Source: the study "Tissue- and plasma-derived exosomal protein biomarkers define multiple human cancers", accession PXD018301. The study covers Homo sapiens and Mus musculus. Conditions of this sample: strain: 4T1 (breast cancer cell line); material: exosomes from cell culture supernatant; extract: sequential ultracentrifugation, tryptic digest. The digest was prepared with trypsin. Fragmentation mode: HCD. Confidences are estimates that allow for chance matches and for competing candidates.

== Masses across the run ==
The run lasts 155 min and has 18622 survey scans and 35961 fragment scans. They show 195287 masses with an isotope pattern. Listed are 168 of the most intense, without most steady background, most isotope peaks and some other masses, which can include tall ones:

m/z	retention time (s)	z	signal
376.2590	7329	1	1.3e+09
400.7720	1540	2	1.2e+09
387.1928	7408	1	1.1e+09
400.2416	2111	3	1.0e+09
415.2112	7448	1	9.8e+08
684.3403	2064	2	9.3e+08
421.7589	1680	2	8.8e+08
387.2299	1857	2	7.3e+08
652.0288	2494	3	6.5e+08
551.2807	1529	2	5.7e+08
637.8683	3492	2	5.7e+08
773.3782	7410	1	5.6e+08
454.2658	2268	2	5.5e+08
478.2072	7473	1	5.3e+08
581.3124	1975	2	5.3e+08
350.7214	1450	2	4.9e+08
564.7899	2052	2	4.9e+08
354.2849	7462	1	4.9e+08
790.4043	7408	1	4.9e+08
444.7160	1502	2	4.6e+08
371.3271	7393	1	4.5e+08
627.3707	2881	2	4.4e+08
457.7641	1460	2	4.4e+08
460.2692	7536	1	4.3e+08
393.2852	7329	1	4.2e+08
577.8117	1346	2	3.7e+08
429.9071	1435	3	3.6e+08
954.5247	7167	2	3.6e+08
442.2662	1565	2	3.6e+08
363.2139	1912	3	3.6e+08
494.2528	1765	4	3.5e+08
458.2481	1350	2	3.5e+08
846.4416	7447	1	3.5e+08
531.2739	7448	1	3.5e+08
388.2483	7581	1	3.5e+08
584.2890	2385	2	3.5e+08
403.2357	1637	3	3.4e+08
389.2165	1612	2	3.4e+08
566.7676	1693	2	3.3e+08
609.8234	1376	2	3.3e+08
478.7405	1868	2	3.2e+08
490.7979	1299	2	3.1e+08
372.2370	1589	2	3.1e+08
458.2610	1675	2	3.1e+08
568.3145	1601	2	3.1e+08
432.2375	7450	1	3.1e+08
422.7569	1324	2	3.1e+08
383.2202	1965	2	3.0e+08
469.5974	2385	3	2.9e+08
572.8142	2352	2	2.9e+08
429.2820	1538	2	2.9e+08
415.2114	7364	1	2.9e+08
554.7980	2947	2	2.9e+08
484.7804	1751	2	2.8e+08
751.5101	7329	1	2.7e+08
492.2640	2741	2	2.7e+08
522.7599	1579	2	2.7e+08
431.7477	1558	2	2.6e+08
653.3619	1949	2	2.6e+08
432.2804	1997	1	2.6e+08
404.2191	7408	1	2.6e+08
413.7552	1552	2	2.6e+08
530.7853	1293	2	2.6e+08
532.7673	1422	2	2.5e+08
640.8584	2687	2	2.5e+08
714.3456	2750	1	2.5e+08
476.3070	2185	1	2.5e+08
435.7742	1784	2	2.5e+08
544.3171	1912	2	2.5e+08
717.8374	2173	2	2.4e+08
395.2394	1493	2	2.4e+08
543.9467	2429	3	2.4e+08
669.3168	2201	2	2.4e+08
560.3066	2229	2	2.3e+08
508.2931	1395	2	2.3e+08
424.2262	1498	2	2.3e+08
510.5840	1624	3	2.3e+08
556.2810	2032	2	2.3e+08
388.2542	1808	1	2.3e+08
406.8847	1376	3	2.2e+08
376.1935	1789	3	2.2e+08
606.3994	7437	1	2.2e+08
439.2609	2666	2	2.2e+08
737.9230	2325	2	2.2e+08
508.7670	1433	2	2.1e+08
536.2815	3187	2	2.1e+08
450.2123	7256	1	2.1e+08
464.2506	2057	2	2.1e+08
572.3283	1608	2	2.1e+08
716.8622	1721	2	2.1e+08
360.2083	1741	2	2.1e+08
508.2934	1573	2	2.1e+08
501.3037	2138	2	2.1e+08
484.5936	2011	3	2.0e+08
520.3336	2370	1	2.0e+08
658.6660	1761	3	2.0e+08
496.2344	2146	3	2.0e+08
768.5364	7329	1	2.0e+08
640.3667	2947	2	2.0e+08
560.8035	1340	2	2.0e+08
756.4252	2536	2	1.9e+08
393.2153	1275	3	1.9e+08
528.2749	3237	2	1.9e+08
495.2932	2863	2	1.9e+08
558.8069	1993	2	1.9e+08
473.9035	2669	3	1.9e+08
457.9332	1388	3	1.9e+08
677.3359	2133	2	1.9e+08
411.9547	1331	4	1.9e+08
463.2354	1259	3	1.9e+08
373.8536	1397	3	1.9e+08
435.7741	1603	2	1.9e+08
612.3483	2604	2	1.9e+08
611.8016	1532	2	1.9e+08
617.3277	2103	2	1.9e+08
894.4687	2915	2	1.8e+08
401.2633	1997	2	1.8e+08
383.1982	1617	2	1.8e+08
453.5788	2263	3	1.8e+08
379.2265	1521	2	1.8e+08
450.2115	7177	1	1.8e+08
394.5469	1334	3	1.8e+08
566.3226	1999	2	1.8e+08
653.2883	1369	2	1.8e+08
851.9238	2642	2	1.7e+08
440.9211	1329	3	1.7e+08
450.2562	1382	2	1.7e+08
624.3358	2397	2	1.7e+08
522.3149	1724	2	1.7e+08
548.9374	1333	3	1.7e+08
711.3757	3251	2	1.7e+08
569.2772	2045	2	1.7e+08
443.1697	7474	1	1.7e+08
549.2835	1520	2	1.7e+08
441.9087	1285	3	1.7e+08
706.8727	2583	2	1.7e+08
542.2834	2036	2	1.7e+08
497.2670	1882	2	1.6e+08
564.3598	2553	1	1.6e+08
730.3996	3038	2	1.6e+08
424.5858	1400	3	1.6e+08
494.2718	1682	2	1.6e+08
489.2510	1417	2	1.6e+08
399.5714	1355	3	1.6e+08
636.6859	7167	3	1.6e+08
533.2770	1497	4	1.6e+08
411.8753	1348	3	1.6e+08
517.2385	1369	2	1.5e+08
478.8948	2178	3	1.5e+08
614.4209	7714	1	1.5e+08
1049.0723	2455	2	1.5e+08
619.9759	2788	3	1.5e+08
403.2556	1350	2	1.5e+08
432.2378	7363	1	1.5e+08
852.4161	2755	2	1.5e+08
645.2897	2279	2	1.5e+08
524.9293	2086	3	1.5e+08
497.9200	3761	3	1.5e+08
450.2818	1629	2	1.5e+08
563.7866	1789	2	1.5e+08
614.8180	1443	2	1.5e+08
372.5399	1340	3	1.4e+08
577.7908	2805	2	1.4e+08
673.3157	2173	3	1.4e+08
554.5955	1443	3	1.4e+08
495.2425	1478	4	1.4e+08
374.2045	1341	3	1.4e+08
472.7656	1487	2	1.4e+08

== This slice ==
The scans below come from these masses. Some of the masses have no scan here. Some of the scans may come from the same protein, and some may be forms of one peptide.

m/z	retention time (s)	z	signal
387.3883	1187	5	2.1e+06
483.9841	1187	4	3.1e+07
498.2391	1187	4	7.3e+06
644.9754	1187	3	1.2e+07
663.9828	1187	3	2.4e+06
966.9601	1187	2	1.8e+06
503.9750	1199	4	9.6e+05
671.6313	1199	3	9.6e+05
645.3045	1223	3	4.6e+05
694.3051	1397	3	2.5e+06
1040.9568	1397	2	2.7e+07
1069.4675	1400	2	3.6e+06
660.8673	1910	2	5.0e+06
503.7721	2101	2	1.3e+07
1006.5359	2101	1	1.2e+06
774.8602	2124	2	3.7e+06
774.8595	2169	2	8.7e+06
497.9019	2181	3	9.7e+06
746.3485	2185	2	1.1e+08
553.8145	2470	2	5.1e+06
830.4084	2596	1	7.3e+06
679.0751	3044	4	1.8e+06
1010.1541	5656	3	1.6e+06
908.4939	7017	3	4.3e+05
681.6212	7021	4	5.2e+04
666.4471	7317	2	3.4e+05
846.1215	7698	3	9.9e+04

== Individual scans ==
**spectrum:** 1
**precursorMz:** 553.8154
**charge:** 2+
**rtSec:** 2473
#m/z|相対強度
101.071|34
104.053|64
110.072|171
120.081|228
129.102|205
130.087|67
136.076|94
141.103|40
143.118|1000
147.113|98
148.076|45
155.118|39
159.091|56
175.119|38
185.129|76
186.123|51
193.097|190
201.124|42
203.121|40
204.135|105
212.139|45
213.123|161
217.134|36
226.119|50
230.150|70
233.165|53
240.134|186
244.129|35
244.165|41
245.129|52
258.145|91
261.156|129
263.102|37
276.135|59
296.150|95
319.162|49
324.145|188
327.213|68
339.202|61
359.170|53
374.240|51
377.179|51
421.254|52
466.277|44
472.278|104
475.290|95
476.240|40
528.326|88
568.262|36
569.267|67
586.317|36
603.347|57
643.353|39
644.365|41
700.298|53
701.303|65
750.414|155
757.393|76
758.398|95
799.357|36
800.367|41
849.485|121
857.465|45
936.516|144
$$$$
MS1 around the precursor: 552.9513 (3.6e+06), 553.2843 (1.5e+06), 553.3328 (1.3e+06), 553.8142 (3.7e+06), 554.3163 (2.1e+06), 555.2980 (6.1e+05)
Best match: [+57.0215]-LSVFQTINK, strong, 85%
Protein: Monocarboxylate transporter 1 (Slc16a1, P53986)
Peak identities:
147.113 → y1
261.156 → y2
374.240 → y3
475.290 → y4
603.347 → y5
750.414 → y6
849.485 → y7
936.516 → y8
258.145 → b2
129.102 → y1-H2O
130.087 → y1-NH3
244.129 → y2-NH3
586.317 → y5-NH3
240.134 → b2-H2O
339.202 → b3-H2O
143.118 → a1
230.150 → a2
276.135 → FQ internal
101.071 → Q immonium
120.081 → F immonium

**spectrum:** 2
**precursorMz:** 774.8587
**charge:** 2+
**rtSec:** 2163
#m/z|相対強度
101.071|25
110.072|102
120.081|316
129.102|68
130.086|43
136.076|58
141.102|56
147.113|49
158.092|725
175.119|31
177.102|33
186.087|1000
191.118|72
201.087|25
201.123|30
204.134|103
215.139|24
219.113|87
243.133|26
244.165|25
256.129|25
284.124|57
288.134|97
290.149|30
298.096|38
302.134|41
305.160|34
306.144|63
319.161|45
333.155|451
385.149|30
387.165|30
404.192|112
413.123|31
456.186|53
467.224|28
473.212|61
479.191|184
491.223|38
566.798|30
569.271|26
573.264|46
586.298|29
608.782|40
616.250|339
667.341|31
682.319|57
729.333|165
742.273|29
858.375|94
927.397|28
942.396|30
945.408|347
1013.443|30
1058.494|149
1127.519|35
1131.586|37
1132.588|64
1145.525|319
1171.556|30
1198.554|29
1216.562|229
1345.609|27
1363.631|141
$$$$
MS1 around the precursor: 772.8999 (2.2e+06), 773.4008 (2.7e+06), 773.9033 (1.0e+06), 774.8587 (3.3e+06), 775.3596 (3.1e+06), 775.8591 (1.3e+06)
Best match: GTFANLSELHC[+57.0215]D[+57.0215]K, moderate, 75%
Protein: Beta-globin (Hbbt1, A8DUQ1), if the peptide is right
Peak identities:
147.113 → y1
319.161 → y2
479.191 → y3
616.250 → y4
729.333 → y5
858.375 → y6
945.408 → y7
473.212 → y7²⁺
1058.494 → y8
306.144 → b3
491.223 → b5
129.102 → y1-H2O
130.086 → y1-NH3
302.134 → y2-NH3
927.397 → y7-H2O
288.134 → b3-H2O
586.298 → b6-H2O
333.155 → FAN internal
467.224 → SELH internal
110.072 → H immonium
120.081 → F immonium

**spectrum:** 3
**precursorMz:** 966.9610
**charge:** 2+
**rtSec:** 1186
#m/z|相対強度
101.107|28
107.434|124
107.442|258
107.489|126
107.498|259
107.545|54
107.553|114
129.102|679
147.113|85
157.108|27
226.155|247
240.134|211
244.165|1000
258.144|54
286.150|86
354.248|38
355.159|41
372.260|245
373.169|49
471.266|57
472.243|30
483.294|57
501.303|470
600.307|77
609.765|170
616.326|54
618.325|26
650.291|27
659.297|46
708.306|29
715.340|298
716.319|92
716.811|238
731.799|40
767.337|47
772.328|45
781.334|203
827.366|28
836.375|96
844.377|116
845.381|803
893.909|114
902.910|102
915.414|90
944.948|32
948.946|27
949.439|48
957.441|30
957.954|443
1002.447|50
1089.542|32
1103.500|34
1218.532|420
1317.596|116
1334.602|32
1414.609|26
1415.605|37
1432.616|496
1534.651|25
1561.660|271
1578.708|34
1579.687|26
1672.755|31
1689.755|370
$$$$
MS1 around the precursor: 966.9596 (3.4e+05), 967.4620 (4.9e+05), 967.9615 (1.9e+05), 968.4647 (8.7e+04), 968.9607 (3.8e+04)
Best match: REGKEDEASTDVDEKPK, very strong, 99%
Protein: Monocarboxylate transporter 1 (Slc16a1, P53986)
Peak identities:
147.113 → y1
244.165 → y2
372.260 → y3
501.303 → y4
616.326 → y5
1089.542 → y10
286.150 → b2
471.266 → b4
600.307 → b5
715.340 → b6
844.377 → b7
915.414 → b8
1002.447 → b9
1103.500 → b10
1218.532 → b11
609.765 → b11²⁺
1317.596 → b12
659.297 → b12²⁺
1432.616 → b13
716.811 → b13²⁺
1561.660 → b14
781.334 → b14²⁺
1689.755 → b15
845.381 → b15²⁺
893.909 → b16²⁺
129.102 → y1-H2O
226.155 → y2-H2O
354.248 → y3-H2O
483.294 → y4-H2O
650.291 → b12-H2O²⁺
1414.609 → b13-H2O
708.306 → b13-NH3²⁺
772.328 → b14-H2O²⁺
836.375 → b15-H2O²⁺
957.954 → prec-H2O²⁺
240.134 → KE-H2O internal
258.144 → KE internal
355.159 → KED-H2O internal
373.169 → KED internal
472.243 → VDEK internal
101.107 → K immonium
1415.605 → b13-H2O iso1

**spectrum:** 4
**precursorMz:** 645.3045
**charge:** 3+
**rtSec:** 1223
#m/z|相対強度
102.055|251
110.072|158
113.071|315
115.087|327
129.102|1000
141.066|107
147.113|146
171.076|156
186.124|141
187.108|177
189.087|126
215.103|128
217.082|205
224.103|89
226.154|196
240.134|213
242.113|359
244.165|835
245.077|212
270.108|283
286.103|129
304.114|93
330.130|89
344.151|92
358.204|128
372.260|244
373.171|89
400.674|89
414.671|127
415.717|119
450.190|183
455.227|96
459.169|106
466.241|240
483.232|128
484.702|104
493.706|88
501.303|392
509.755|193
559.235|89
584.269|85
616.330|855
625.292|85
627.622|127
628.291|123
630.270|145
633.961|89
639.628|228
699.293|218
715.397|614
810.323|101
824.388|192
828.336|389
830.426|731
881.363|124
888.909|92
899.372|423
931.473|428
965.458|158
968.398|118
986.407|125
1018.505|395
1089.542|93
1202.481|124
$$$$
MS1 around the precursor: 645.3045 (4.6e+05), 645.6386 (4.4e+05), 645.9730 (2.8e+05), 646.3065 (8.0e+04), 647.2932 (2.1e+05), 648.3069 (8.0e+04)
Against scan 3, this peptide measures about 0.98 Da heavier. The peaks in common include that scan's y1, y2, y3, y4, y5 and y10.
Best match: R[+0.9840]EGKEDEASTDVDEKPK, strong, 90%
Protein: Monocarboxylate transporter 1 (Slc16a1, P53986)
Peak identities:
147.113 → y1
244.165 → y2
372.260 → y3
501.303 → y4
616.330 → y5
715.397 → y6
358.204 → y6²⁺
830.426 → y7
415.717 → y7²⁺
931.473 → y8
466.241 → y8²⁺
1018.505 → y9
509.755 → y9²⁺
1089.542 → y10
824.388 → y15²⁺
888.909 → y16²⁺
129.102 → y1-H2O
226.154 → y2-H2O
270.108 → b2-NH3
455.227 → b4-NH3
584.269 → b5-NH3
699.293 → b6-NH3
828.336 → b7-NH3
414.671 → b7-NH3²⁺
899.372 → b8-NH3
450.190 → b8-NH3²⁺
986.407 → b9-NH3
493.706 → b9-NH3²⁺
1202.481 → b11-NH3
639.628 → prec-NH3³⁺
171.076 → ST-H2O internal
186.124 → GK internal
187.108 → DV-CO internal
189.087 → ST internal
215.103 → DV internal
217.082 → TD internal
245.077 → ED internal
286.103 → STD-H2O internal
304.114 → STD internal
330.130 → DVD internal
373.171 → KED internal
459.169 → DVDE internal
102.055 → E immonium

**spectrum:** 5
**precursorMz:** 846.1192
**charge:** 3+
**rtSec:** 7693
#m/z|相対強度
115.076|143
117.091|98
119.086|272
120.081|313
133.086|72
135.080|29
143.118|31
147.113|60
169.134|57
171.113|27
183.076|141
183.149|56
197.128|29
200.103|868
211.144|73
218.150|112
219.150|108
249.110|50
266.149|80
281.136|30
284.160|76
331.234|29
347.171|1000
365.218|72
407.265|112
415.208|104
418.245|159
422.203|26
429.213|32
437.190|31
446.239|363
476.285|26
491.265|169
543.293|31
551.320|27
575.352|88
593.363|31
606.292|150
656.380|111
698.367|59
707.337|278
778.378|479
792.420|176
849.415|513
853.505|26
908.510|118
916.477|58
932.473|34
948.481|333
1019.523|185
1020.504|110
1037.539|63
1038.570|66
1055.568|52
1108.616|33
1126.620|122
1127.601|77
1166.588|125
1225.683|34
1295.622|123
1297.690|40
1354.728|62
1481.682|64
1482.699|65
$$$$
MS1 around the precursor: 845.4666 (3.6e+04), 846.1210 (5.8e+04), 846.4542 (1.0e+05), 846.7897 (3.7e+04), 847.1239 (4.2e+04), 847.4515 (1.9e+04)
Best match: unidentified

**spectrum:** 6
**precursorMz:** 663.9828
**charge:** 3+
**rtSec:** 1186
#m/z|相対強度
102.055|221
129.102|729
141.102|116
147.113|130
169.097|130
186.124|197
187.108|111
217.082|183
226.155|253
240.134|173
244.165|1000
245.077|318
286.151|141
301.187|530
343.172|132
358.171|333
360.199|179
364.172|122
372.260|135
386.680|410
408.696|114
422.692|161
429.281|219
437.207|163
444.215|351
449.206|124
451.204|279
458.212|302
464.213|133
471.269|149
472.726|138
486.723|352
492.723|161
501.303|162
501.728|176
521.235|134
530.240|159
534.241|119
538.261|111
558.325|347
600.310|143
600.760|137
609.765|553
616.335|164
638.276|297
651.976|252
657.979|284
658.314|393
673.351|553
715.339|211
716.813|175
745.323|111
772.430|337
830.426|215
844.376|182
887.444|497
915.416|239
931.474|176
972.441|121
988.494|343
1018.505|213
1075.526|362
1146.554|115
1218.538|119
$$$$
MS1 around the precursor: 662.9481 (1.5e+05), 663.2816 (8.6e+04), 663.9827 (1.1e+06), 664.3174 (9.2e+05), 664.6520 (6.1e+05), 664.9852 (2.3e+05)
Best match: REGKEDEASTDVDEK[+57.0215]PK, very weak, 30% / REGKEDEASTDVD[+57.0215]EKPK, very weak, 25% / REGKEDEASTDVDE[+57.0215]KPK, very weak, 15%
Protein: Monocarboxylate transporter 1 (Slc16a1, P53986), if the peptide is right
Peak identities (top candidate):
147.113 → y1
244.165 → y2
429.281 → y3
558.325 → y4
673.351 → y5
887.444 → y7
988.494 → y8
1075.526 → y9
538.261 → y9²⁺
1146.554 → y10
286.151 → b2
343.172 → b3
471.269 → b4
600.310 → b5
715.339 → b6
358.171 → b6²⁺
844.376 → b7
422.692 → b7²⁺
915.416 → b8
458.212 → b8²⁺
501.728 → b9²⁺
609.765 → b11²⁺
716.813 → b13²⁺
129.102 → y1-H2O
226.155 → y2-H2O
449.206 → b8-H2O²⁺
492.723 → b9-H2O²⁺
600.760 → b11-H2O²⁺
657.979 → prec-H2O³⁺
658.314 → prec-NH3³⁺
186.124 → GK internal
217.082 → TD internal
245.077 → ED internal
102.055 → E immonium

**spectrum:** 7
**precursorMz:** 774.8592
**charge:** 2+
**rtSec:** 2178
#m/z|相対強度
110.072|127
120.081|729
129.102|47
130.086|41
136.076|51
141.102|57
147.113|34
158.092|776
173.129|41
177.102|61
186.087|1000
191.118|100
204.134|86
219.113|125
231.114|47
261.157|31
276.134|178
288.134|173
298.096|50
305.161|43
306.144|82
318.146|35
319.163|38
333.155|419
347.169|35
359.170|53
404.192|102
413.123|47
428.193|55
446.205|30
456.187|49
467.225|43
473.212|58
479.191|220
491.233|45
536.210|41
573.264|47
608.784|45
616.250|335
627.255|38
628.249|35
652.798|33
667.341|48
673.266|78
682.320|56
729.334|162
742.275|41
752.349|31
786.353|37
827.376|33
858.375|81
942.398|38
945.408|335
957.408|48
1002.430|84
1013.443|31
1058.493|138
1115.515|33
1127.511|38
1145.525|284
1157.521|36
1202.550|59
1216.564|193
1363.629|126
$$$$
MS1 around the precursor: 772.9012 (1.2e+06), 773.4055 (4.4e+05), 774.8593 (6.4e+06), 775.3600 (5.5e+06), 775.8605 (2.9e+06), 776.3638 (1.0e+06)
Best match: GTFANLSELHC[+57.0215]D[+57.0215]K, moderate, 75%
Protein: Beta-globin (Hbbt1, A8DUQ1), if the peptide is right
Peak identities:
147.113 → y1
319.163 → y2
479.191 → y3
616.250 → y4
729.334 → y5
858.375 → y6
945.408 → y7
473.212 → y7²⁺
1058.493 → y8
306.144 → b3
129.102 → y1-H2O
130.086 → y1-NH3
288.134 → b3-H2O
359.170 → b4-H2O
333.155 → FAN internal
467.225 → SELH internal
110.072 → H immonium
120.081 → F immonium

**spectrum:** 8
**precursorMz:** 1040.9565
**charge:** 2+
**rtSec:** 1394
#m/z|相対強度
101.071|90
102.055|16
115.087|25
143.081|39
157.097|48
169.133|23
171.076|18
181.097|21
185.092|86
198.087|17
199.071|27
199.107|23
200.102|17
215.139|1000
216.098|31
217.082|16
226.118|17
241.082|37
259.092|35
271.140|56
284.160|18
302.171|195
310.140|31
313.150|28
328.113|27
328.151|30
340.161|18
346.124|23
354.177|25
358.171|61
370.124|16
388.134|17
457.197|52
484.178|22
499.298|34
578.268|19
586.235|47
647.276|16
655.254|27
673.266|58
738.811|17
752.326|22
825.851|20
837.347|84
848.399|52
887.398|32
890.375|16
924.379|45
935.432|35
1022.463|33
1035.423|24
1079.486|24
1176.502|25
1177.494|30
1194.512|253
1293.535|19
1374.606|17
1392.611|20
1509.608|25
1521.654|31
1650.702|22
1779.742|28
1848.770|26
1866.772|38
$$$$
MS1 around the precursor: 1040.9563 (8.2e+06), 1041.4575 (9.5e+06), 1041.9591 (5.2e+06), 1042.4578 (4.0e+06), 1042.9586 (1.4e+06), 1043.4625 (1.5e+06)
Best match: AAQSPQQHSSGDPTEEESPV, very strong, 99%
Protein: Monocarboxylate transporter 1 (Slc16a1, P53986)
Peak identities:
215.139 → y2
302.171 → y3
887.398 → y8
143.081 → b2
271.140 → b3
358.171 → b4
848.399 → b8
935.432 → b9
1022.463 → b10
1079.486 → b11
1194.512 → b12
1392.611 → b14
1521.654 → b15
1650.702 → b16
825.851 → b16²⁺
1779.742 → b17
890.375 → b17²⁺
1866.772 → b18
284.160 → y3-H2O
340.161 → b4-H2O
1176.502 → b12-H2O
1177.494 → b12-NH3
1374.606 → b14-H2O
752.326 → b15-H2O²⁺
1848.770 → b18-H2O
115.087 → a2
157.097 → SP-CO internal
181.097 → PT-H2O internal
185.092 → SP internal
198.087 → QS-H2O internal
199.071 → ES-H2O internal
199.107 → PT internal
200.102 → AQ internal
216.098 → QS internal
217.082 → ES internal
226.118 → PQ internal
241.082 → EE-H2O internal
259.092 → EE internal
310.140 → PTE-H2O internal
313.150 → QSP internal
328.113 → EES-H2O internal
328.151 → PTE internal
346.124 → EES internal
354.177 → PQQ internal
370.124 → EEE-H2O internal
388.134 → EEE internal
578.268 → PQQHS internal
586.235 → PTEEE internal
673.266 → PTEEES internal
101.071 → Q immonium
102.055 → E immonium

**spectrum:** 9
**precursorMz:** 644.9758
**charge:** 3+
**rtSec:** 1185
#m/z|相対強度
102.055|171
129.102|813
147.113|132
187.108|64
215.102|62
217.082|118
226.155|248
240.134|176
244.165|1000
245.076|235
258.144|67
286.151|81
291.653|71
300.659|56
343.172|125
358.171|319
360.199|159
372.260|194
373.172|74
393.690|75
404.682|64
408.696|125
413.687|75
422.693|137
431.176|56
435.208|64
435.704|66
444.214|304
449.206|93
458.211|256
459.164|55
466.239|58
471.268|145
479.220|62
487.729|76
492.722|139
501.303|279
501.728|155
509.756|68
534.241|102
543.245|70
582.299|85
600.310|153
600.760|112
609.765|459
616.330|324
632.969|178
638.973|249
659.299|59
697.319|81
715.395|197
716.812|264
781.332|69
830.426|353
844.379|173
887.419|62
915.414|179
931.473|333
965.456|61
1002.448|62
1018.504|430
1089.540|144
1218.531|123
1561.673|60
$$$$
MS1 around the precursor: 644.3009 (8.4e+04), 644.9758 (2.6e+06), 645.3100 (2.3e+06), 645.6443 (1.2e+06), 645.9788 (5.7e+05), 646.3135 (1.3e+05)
Same neutral mass as scan 3, at another charge and at about the same time. Recurring here: scan 3's b14, b14²⁺, y1, y2, y3, y4, y5 and y10.
Best match: REGKEDEASTDVDEKPK, very strong, 99%
Protein: Monocarboxylate transporter 1 (Slc16a1, P53986)
Peak identities:
147.113 → y1
244.165 → y2
372.260 → y3
501.303 → y4
616.330 → y5
715.395 → y6
830.426 → y7
931.473 → y8
466.239 → y8²⁺
1018.504 → y9
509.756 → y9²⁺
1089.540 → y10
286.151 → b2
343.172 → b3
471.268 → b4
600.310 → b5
300.659 → b5²⁺
358.171 → b6²⁺
844.379 → b7
422.693 → b7²⁺
915.414 → b8
458.211 → b8²⁺
1002.448 → b9
501.728 → b9²⁺
1218.531 → b11
609.765 → b11²⁺
659.299 → b12²⁺
716.812 → b13²⁺
1561.673 → b14
781.332 → b14²⁺
129.102 → y1-H2O
226.155 → y2-H2O
582.299 → b5-H2O
291.653 → b5-H2O²⁺
697.319 → b6-H2O
413.687 → b7-H2O²⁺
449.206 → b8-H2O²⁺
492.722 → b9-H2O²⁺
543.245 → b10-H2O²⁺
600.760 → b11-H2O²⁺
887.419 → a8
638.973 → prec-H2O³⁺
187.108 → DV-CO internal
215.102 → DV internal
217.082 → TD internal
240.134 → KE-H2O internal
245.076 → ED internal
258.144 → KE internal
373.172 → KED internal
431.176 → TDVD internal
102.055 → E immonium

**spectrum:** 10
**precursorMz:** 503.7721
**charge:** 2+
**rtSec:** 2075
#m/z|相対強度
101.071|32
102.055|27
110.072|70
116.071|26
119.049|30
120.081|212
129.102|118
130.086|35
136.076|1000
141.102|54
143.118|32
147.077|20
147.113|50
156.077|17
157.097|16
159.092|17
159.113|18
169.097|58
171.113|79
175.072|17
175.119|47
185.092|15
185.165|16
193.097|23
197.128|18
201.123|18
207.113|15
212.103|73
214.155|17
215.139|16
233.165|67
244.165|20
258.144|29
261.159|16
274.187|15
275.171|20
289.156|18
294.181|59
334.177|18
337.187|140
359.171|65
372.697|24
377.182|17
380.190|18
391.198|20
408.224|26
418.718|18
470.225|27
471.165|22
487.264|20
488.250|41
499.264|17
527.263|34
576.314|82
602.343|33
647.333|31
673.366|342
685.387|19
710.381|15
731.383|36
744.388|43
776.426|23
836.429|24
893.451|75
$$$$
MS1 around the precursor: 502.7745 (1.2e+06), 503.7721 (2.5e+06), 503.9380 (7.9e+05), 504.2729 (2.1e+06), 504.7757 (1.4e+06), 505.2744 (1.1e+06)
Best match: IGYPAPNFK, very strong, 99%
Protein: Peroxiredoxin-1 (Prdx1, P35700)
Peak identities:
147.113 → y1
294.181 → y2
408.224 → y3
576.314 → y5
673.366 → y6
337.187 → y6²⁺
836.429 → y7
418.718 → y7²⁺
893.451 → y8
171.113 → b2
334.177 → b3
129.102 → y1-H2O
130.086 → y1-NH3
391.198 → y3-NH3
487.264 → y4-H2O
488.250 → y4-NH3
143.118 → a2
141.102 → PA-CO internal
169.097 → PA internal
212.103 → PN internal
359.171 → PNF internal
380.190 → PAPN internal
527.263 → PAPNF internal
120.081 → F immonium
136.076 → Y immonium

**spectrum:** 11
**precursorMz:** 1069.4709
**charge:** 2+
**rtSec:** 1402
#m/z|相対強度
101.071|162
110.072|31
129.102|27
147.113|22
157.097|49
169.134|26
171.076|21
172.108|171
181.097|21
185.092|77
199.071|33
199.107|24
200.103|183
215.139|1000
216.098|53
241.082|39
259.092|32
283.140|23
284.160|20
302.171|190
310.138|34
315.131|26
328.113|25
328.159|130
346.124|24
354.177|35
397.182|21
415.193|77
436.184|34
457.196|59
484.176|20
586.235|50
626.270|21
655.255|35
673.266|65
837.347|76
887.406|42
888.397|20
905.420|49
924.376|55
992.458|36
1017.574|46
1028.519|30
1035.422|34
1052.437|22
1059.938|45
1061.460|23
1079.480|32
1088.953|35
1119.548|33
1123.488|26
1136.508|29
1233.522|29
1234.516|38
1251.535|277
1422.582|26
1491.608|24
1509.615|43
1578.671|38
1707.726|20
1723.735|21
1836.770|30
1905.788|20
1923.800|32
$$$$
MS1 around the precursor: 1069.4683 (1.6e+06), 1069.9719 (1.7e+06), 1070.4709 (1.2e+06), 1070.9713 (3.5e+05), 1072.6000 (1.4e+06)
Compared with scan 8, the neutral mass is about 57.03 Da heavier. The peaks in common include scan 8's y2, y3 and y8. Moved by the same mass: that scan's b3 to 328.159, b4 to 415.193, b8 to 905.420, b9 to 992.458, b10 to 1079.480.
Best match: [+57.0215]-AAQSPQQHSSGDPTEEESPV, moderate, 70%
Protein: Monocarboxylate transporter 1 (Slc16a1, P53986), if the peptide is right
Peak identities:
215.139 → y2
302.171 → y3
887.406 → y8
1233.522 → y12
1723.735 → y16
200.103 → b2
328.159 → b3
415.193 → b4
905.420 → b8
992.458 → b9
1079.480 → b10
1136.508 → b11
1251.535 → b12
626.270 → b12²⁺
1578.671 → b15
1707.726 → b16
1836.770 → b17
1923.800 → b18
284.160 → y3-H2O
397.182 → b4-H2O
888.397 → b8-NH3
1061.460 → b10-H2O
1234.516 → b12-NH3
1905.788 → b18-H2O
101.071 → a1
172.108 → a2
157.097 → SP-CO internal
181.097 → PT-H2O internal
185.092 → SP internal
199.107 → PT internal
216.098 → QS internal
241.082 → EE-H2O internal
259.092 → EE internal
328.113 → EES-H2O internal
346.124 → EES internal
354.177 → PQQ internal
457.196 → PTEE internal
586.235 → PTEEE internal
673.266 → PTEEES internal
110.072 → H immonium

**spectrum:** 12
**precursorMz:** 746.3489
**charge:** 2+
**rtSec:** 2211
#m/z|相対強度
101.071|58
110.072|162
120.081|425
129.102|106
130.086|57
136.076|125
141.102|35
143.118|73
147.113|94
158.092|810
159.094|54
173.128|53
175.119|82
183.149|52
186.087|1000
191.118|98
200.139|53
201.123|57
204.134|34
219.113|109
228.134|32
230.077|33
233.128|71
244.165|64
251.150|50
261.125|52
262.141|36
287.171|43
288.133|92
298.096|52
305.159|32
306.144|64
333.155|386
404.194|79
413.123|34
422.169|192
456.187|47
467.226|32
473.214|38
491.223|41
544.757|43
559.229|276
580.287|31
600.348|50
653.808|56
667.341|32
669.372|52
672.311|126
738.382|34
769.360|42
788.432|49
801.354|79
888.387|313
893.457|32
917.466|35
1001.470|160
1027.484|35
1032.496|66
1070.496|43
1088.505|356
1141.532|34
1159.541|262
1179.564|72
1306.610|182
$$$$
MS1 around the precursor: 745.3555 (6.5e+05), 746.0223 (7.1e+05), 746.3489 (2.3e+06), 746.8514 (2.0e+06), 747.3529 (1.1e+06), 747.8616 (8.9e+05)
Best match: GTFANLSELHC[+57.0215]DK, very strong, 99%
Protein: Beta-globin (Hbbt1, A8DUQ1)
Peak identities:
147.113 → y1
262.141 → y2
422.169 → y3
559.229 → y4
672.311 → y5
801.354 → y6
888.387 → y7
1001.470 → y8
306.144 → b3
491.223 → b5
129.102 → y1-H2O
130.086 → y1-NH3
288.133 → b3-H2O
473.214 → b5-H2O
333.155 → FAN internal
413.123 → HC[+57.0215]D internal
467.226 → SELH internal
110.072 → H immonium
120.081 → F immonium

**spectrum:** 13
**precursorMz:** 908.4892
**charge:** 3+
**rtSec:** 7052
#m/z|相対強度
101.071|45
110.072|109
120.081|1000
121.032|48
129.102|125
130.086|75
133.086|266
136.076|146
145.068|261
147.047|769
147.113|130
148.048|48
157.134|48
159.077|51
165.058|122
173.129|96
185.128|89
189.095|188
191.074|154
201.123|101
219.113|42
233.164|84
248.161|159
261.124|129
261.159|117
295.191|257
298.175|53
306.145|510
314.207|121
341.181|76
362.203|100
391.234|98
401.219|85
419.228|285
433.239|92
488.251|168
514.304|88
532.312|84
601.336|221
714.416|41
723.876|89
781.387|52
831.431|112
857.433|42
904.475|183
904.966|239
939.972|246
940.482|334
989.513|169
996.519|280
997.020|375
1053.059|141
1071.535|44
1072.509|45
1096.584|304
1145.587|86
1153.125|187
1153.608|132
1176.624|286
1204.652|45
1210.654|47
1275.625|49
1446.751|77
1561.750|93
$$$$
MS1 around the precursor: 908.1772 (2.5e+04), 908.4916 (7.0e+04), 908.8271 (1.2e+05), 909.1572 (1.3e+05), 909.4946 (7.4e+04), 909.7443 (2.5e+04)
Best match: SAFLLSILAFVDMVARPSMGLAANTK, very strong, 99%
Protein: Monocarboxylate transporter 1 (Slc16a1, P53986)
Peak identities:
147.113 → y1
248.161 → y2
362.203 → y3
433.239 → y4
989.513 → y10
1145.587 → y11
1446.751 → y14
723.876 → y14²⁺
781.387 → y15²⁺
904.475 → y17²⁺
939.972 → y18²⁺
996.519 → y19²⁺
1053.059 → y20²⁺
1096.584 → y21²⁺
1153.125 → y22²⁺
159.077 → b2
306.145 → b3
419.228 → b4
532.312 → b5
129.102 → y1-H2O
130.086 → y1-NH3
401.219 → b4-H2O
514.304 → b5-H2O
601.336 → b6-H2O
714.416 → b7-H2O
391.234 → a4
157.134 → LA-CO internal
173.129 → LS-CO internal
185.128 → LA internal
201.123 → LS internal
219.113 → AF internal
233.164 → FL-CO internal
261.159 → FL internal
314.207 → LLS internal
120.081 → F immonium
940.482 → y18²⁺ iso1
997.020 → y19²⁺ iso1

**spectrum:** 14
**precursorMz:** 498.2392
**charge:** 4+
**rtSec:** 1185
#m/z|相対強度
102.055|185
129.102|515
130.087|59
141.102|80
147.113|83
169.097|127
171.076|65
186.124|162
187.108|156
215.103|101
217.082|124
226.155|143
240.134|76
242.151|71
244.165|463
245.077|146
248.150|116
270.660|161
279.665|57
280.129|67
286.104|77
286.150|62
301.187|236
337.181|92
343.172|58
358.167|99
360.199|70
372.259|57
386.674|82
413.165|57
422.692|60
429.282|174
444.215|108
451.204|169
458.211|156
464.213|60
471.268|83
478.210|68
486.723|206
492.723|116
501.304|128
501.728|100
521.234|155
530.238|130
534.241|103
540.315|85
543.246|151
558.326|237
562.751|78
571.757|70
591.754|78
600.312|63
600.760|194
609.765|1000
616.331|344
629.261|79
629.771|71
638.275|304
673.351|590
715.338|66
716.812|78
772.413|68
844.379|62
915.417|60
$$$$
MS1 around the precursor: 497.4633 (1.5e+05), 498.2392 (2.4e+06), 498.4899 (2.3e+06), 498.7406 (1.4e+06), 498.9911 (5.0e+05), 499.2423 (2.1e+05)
Relative to scan 3, the neutral mass is about 57.02 Da heavier. The peaks in common include scan 3's b5, b6, b7, b8, b11²⁺, b13²⁺, y1 and y2. Shifted by that mass: that scan's y3 to 429.282, y4 to 558.326, y5 to 673.351.
Best match: REGKEDEASTDVDEK[+57.0215]PK, weak, 50% / REGKEDEASTDVDE[+57.0215]KPK, very weak, 25%
Protein: Monocarboxylate transporter 1 (Slc16a1, P53986), if the peptide is right
Peak identities (top candidate):
147.113 → y1
244.165 → y2
429.282 → y3
558.326 → y4
279.665 → y4²⁺
673.351 → y5
337.181 → y5²⁺
772.413 → y6
464.213 → y12³⁺
286.150 → b2
343.172 → b3
471.268 → b4
600.312 → b5
715.338 → b6
358.167 → b6²⁺
844.379 → b7
422.692 → b7²⁺
915.417 → b8
458.211 → b8²⁺
501.728 → b9²⁺
609.765 → b11²⁺
716.812 → b13²⁺
478.210 → b13³⁺
129.102 → y1-H2O
130.087 → y1-NH3
226.155 → y2-H2O
540.315 → y4-H2O
270.660 → y4-H2O²⁺
492.723 → b9-H2O²⁺
543.246 → b10-H2O²⁺
600.760 → b11-H2O²⁺
186.124 → GK internal
187.108 → DV-CO internal
215.103 → DV internal
217.082 → TD internal
245.077 → ED internal
102.055 → E immonium

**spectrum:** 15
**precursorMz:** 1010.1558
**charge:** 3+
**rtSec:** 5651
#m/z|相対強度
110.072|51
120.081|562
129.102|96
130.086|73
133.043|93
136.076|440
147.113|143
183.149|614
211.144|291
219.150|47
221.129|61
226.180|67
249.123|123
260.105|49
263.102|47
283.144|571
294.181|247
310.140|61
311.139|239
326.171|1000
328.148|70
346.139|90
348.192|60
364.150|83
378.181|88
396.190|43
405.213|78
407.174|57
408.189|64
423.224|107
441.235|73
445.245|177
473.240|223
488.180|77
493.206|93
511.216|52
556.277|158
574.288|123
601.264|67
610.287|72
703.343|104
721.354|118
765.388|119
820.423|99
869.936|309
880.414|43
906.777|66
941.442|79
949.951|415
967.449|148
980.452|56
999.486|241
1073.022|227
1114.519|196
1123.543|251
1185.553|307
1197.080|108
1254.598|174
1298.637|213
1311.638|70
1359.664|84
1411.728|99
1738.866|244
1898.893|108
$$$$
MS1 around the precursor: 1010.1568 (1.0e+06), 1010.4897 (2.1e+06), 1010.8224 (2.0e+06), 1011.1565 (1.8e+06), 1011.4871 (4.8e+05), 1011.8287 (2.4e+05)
Best match: FYPLDFTFVC[+57.0215]PTEIIAFSDRADEFK, very strong, 99%
Protein: Peroxiredoxin-1 (Prdx1, P35700)
Peak identities:
147.113 → y1
294.181 → y2
423.224 → y3
765.388 → y6
880.414 → y7
967.449 → y8
1114.519 → y9
1185.553 → y10
1298.637 → y11
1411.728 → y12
1738.866 → y15
869.936 → y15²⁺
1898.893 → y16
949.951 → y16²⁺
999.486 → y17²⁺
1073.022 → y18²⁺
1123.543 → y19²⁺
1197.080 → y20²⁺
1254.598 → y21²⁺
1359.664 → y23²⁺
906.777 → y23³⁺
311.139 → b2
408.189 → b3
129.102 → y1-H2O
130.086 → y1-NH3
405.213 → y3-H2O
941.442 → y16-NH3²⁺
283.144 → a2
183.149 → PL-CO internal
211.144 → PL internal
221.129 → FT-CO internal
249.123 → FT internal
260.105 → VC[+57.0215] internal
263.102 → DF internal
310.140 → PTE-H2O internal
326.171 → PLD internal
328.148 → PTE internal
346.139 → DFT-H2O internal
348.192 → TFV internal
364.150 → DFT internal
378.181 → FTF-H2O internal
396.190 → FTF internal
407.174 → FVC[+57.0215] internal
441.235 → PTEI internal
473.240 → PLDF internal
488.180 → C[+57.0215]PTE internal
511.216 → DFTF internal
574.288 → PLDFT internal
721.354 → PLDFTF internal
120.081 → F immonium
133.043 → C(cam) immonium
136.076 → Y immonium

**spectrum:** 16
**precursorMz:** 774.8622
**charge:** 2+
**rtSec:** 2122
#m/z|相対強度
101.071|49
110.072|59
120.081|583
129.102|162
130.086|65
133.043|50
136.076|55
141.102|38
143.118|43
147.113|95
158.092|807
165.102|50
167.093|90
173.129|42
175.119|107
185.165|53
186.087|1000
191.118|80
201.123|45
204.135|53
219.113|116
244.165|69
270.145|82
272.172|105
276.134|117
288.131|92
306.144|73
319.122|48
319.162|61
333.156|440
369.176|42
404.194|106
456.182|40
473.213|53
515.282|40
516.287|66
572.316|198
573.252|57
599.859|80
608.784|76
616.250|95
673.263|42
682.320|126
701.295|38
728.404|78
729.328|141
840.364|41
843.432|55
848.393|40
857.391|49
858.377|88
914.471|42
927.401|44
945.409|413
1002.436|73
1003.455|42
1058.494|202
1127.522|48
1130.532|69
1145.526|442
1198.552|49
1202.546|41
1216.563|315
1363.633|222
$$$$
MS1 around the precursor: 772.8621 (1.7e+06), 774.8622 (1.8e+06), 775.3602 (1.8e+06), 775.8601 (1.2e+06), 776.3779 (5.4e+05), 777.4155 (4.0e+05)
Relative to scan 12, this peptide measures about 57.03 Da heavier. Shared peaks include scan 12's b3 and y1. Shifted by that mass: scan 12's y2 to 319.162, y4 to 616.250, y5 to 729.328, y6 to 858.377, y7 to 945.409.
Best match: GTFANLSELHC[+57.0215]D[+57.0215]K, moderate, 65% / GTFANLSELH[+57.0215]C[+57.0215]DK, very weak, 10%
Protein: Beta-globin (Hbbt1, A8DUQ1), if the peptide is right
Peak identities (top candidate):
147.113 → y1
319.162 → y2
616.250 → y4
729.328 → y5
858.377 → y6
945.409 → y7
473.213 → y7²⁺
1058.494 → y8
306.144 → b3
129.102 → y1-H2O
130.086 → y1-NH3
840.364 → y6-H2O
927.401 → y7-H2O
288.131 → b3-H2O
333.156 → FAN internal
110.072 → H immonium
120.081 → F immonium
133.043 → C(cam) immonium

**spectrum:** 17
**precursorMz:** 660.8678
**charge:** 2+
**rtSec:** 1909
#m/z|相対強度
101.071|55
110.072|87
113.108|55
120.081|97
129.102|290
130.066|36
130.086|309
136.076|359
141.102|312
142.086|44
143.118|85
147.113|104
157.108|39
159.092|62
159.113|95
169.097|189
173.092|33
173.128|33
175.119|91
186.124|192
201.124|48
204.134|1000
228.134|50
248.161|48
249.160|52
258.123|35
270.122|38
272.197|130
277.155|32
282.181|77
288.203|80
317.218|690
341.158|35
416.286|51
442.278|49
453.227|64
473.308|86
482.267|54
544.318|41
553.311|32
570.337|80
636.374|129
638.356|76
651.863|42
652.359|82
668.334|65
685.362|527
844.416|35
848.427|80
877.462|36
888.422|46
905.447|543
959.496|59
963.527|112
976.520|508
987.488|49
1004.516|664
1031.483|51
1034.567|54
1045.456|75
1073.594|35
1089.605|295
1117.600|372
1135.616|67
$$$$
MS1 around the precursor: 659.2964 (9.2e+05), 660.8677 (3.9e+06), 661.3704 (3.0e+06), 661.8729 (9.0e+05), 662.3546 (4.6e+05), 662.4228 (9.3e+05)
Best match: unassigned

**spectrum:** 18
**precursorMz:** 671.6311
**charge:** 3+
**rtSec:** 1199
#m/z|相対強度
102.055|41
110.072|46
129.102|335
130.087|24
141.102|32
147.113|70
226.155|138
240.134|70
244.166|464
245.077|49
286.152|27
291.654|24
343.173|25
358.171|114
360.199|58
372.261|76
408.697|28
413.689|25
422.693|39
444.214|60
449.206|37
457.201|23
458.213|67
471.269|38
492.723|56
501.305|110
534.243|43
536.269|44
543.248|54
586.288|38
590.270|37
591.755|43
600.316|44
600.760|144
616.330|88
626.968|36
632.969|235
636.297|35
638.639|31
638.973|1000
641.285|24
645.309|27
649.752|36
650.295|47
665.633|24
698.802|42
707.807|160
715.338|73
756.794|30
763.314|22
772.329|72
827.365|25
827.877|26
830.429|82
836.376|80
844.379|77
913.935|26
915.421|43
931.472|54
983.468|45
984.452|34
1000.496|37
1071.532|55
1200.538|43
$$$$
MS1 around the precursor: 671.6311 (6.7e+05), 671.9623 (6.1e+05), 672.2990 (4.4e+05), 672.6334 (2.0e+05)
Compared with scan 3, this peptide measures about 79.96 Da heavier. The peaks in common include scan 3's b6, b7, b8, y1, y2, y3, y4 and y5. Shifted by that mass, divided by the ion's charge: scan 3's b11²⁺ to 649.752, b13²⁺ to 756.794.
Best match: REGKEDEAS[+79.9663]TDVDEKPK, strong, 95%
Protein: Monocarboxylate transporter 1 (Slc16a1, P53986)
Peak identities:
147.113 → y1
244.166 → y2
372.261 → y3
501.305 → y4
616.330 → y5
830.429 → y7
931.472 → y8
286.152 → b2
343.173 → b3
471.269 → b4
600.316 → b5
715.338 → b6
358.171 → b6²⁺
844.379 → b7
422.693 → b7²⁺
915.421 → b8
458.213 → b8²⁺
649.752 → b11²⁺
756.794 → b13²⁺
129.102 → y1-H2O
130.087 → y1-NH3
226.155 → y2-H2O
1000.496 → y9-H3PO4
1071.532 → y10-H3PO4
536.269 → y10-H3PO4²⁺
291.654 → b5-H2O²⁺
413.689 → b7-H2O²⁺
449.206 → b8-H2O²⁺
492.723 → b9-H3PO4²⁺
543.248 → b10-H3PO4²⁺
600.760 → b11-H3PO4²⁺
650.295 → b12-H3PO4²⁺
707.807 → b13-H3PO4²⁺
772.329 → b14-H3PO4²⁺
836.376 → b15-H3PO4²⁺
638.973 → prec-H3PO4³⁺
665.633 → prec-H2O³⁺
245.077 → ED internal
102.055 → E immonium

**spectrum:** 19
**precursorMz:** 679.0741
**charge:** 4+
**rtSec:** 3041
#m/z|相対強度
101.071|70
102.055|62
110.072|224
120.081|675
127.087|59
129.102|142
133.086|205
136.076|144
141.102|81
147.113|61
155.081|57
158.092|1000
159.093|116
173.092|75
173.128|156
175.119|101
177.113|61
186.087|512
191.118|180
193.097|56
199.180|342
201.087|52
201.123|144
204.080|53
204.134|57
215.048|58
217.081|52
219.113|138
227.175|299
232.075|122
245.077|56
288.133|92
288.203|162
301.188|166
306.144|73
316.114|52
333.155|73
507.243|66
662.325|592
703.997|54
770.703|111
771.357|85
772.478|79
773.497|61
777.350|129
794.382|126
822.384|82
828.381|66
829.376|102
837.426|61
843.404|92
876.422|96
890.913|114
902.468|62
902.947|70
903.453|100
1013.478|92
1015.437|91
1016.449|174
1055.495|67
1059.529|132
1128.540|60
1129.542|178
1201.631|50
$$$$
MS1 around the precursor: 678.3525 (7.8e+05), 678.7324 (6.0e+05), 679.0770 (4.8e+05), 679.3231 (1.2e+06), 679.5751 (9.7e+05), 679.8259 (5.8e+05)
Best match: GTFANLSELHC[+57.0215]DK[+114.0317]LHVDPENFR, very weak, 35%
Protein: Beta-globin (Hbbt1, A8DUQ1), if the peptide is right
Peak identities:
175.119 → y1
662.325 → y5
777.350 → y6
876.422 → y7
1013.478 → y8
507.243 → y8²⁺
822.384 → y12²⁺
890.913 → y13²⁺
1055.495 → y16²⁺
703.997 → y16³⁺
306.144 → b3
158.092 → y1-NH3
288.133 → b3-H2O
333.155 → FAN internal
102.055 → E immonium
110.072 → H immonium
120.081 → F immonium

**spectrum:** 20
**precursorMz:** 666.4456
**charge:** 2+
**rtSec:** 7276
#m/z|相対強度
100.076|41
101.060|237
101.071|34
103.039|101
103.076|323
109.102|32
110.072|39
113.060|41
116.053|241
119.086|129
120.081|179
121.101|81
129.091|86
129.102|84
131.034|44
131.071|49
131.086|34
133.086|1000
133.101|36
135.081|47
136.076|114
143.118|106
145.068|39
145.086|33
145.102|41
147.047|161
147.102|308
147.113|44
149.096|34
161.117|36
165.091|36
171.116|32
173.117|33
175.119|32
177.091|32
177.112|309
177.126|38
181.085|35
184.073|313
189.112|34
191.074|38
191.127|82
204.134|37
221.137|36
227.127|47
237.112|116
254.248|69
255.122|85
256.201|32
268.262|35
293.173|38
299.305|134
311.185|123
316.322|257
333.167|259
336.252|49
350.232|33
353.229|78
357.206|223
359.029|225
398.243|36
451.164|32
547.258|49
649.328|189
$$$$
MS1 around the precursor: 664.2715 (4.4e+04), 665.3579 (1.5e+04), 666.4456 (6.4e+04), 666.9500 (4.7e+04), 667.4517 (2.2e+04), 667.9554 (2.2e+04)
Best match: not identified

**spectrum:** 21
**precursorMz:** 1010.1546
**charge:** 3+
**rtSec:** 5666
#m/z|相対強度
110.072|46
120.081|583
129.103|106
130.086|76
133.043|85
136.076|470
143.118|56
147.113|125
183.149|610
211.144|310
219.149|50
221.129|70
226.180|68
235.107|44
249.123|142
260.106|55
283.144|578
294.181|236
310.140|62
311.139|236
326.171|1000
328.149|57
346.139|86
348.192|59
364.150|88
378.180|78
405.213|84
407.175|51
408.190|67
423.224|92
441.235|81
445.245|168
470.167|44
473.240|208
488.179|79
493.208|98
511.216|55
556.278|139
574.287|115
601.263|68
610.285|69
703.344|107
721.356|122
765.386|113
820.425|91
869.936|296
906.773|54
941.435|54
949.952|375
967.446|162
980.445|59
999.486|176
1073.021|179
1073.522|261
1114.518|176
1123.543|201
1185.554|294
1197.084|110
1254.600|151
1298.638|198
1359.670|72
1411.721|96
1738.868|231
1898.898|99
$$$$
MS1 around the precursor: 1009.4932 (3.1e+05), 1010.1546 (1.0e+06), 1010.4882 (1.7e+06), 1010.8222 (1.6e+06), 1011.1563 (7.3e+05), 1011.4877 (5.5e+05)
Same precursor as scan 15 and at about the same time. The peaks in common include scan 15's y16²⁺, y17²⁺, y18²⁺, y19²⁺, y20²⁺, y21²⁺, y23²⁺ and y23³⁺.
Best match: FYPLDFTFVC[+57.0215]PTEIIAFSDRADEFK, very strong, 99%
Protein: Peroxiredoxin-1 (Prdx1, P35700)
Peak identities:
147.113 → y1
294.181 → y2
423.224 → y3
765.386 → y6
967.446 → y8
1114.518 → y9
1185.554 → y10
1298.638 → y11
1411.721 → y12
1738.868 → y15
869.936 → y15²⁺
1898.898 → y16
949.952 → y16²⁺
999.486 → y17²⁺
1073.021 → y18²⁺
1123.543 → y19²⁺
1197.084 → y20²⁺
1254.600 → y21²⁺
1359.670 → y23²⁺
906.773 → y23³⁺
311.139 → b2
408.190 → b3
129.103 → y1-H2O
130.086 → y1-NH3
405.213 → y3-H2O
941.435 → y16-NH3²⁺
283.144 → a2
183.149 → PL-CO internal
211.144 → PL internal
221.129 → FT-CO internal
235.107 → FS internal
249.123 → FT internal
260.106 → VC[+57.0215] internal
310.140 → PTE-H2O internal
326.171 → PLD internal
328.149 → PTE internal
346.139 → DFT-H2O internal
348.192 → TFV internal
364.150 → DFT internal
407.175 → FVC[+57.0215] internal
441.235 → PTEI internal
473.240 → PLDF internal
488.179 → C[+57.0215]PTE internal
511.216 → DFTF internal
574.287 → PLDFT internal
721.356 → PLDFTF internal
120.081 → F immonium
133.043 → C(cam) immonium
136.076 → Y immonium
1073.522 → y18²⁺ iso1

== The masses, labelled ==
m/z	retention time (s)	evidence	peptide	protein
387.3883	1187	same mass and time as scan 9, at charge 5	REGKEDEASTDVDEKPK	Slc16a1
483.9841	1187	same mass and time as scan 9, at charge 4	REGKEDEASTDVDEKPK	Slc16a1
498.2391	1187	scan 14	REGKEDEASTDVDEK[+57.0215]PK (uncertain)	Slc16a1, if the peptide is right
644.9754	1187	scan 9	REGKEDEASTDVDEKPK	Slc16a1
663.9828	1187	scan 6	REGKEDEASTDVDEK[+57.0215]PK (only a guess)	Slc16a1, if the peptide is right
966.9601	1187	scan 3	REGKEDEASTDVDEKPK	Slc16a1
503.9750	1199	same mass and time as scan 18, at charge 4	REGKEDEAS[+79.9663]TDVDEKPK	Slc16a1
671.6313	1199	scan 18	REGKEDEAS[+79.9663]TDVDEKPK	Slc16a1
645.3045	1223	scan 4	R[+0.9840]EGKEDEASTDVDEKPK	Slc16a1
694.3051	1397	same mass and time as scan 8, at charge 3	AAQSPQQHSSGDPTEEESPV	Slc16a1
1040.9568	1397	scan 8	AAQSPQQHSSGDPTEEESPV	Slc16a1
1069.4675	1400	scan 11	[+57.0215]-AAQSPQQHSSGDPTEEESPV (uncertain)	Slc16a1, if the peptide is right
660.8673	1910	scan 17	not assigned	-
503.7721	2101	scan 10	IGYPAPNFK	Prdx1
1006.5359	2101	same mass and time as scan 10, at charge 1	IGYPAPNFK	Prdx1
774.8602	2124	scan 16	GTFANLSELHC[+57.0215]D[+57.0215]K (uncertain)	Hbbt1, if the peptide is right
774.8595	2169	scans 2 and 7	GTFANLSELHC[+57.0215]D[+57.0215]K (uncertain)	Hbbt1, if the peptide is right
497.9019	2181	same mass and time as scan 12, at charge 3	GTFANLSELHC[+57.0215]DK	Hbbt1
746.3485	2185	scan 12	GTFANLSELHC[+57.0215]DK	Hbbt1
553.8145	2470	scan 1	[+57.0215]-LSVFQTINK	Slc16a1
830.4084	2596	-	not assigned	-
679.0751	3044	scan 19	GTFANLSELHC[+57.0215]DK[+114.0317]LHVDPENFR (only a guess)	Hbbt1, if the peptide is right
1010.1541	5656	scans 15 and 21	FYPLDFTFVC[+57.0215]PTEIIAFSDRADEFK	Prdx1
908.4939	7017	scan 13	SAFLLSILAFVDMVARPSMGLAANTK	Slc16a1
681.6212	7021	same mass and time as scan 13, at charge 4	SAFLLSILAFVDMVARPSMGLAANTK	Slc16a1
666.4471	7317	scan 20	not assigned	-
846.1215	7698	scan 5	not assigned	-

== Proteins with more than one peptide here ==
- Scans 1, 3, 4, 8, 9, 13 and 18: 4 peptides of Monocarboxylate transporter 1 (Slc16a1, P53986). These scans cover residues 236-244, 291-316, 453-469 and 474-493 of its 493 residues. Scans 6, 11 and 14 may belong here too.
- Scans 10, 15 and 21: 2 peptides of Peroxiredoxin-1 (Prdx1, P35700). These scans cover residues 8-16 and 43-67 of its 199 residues.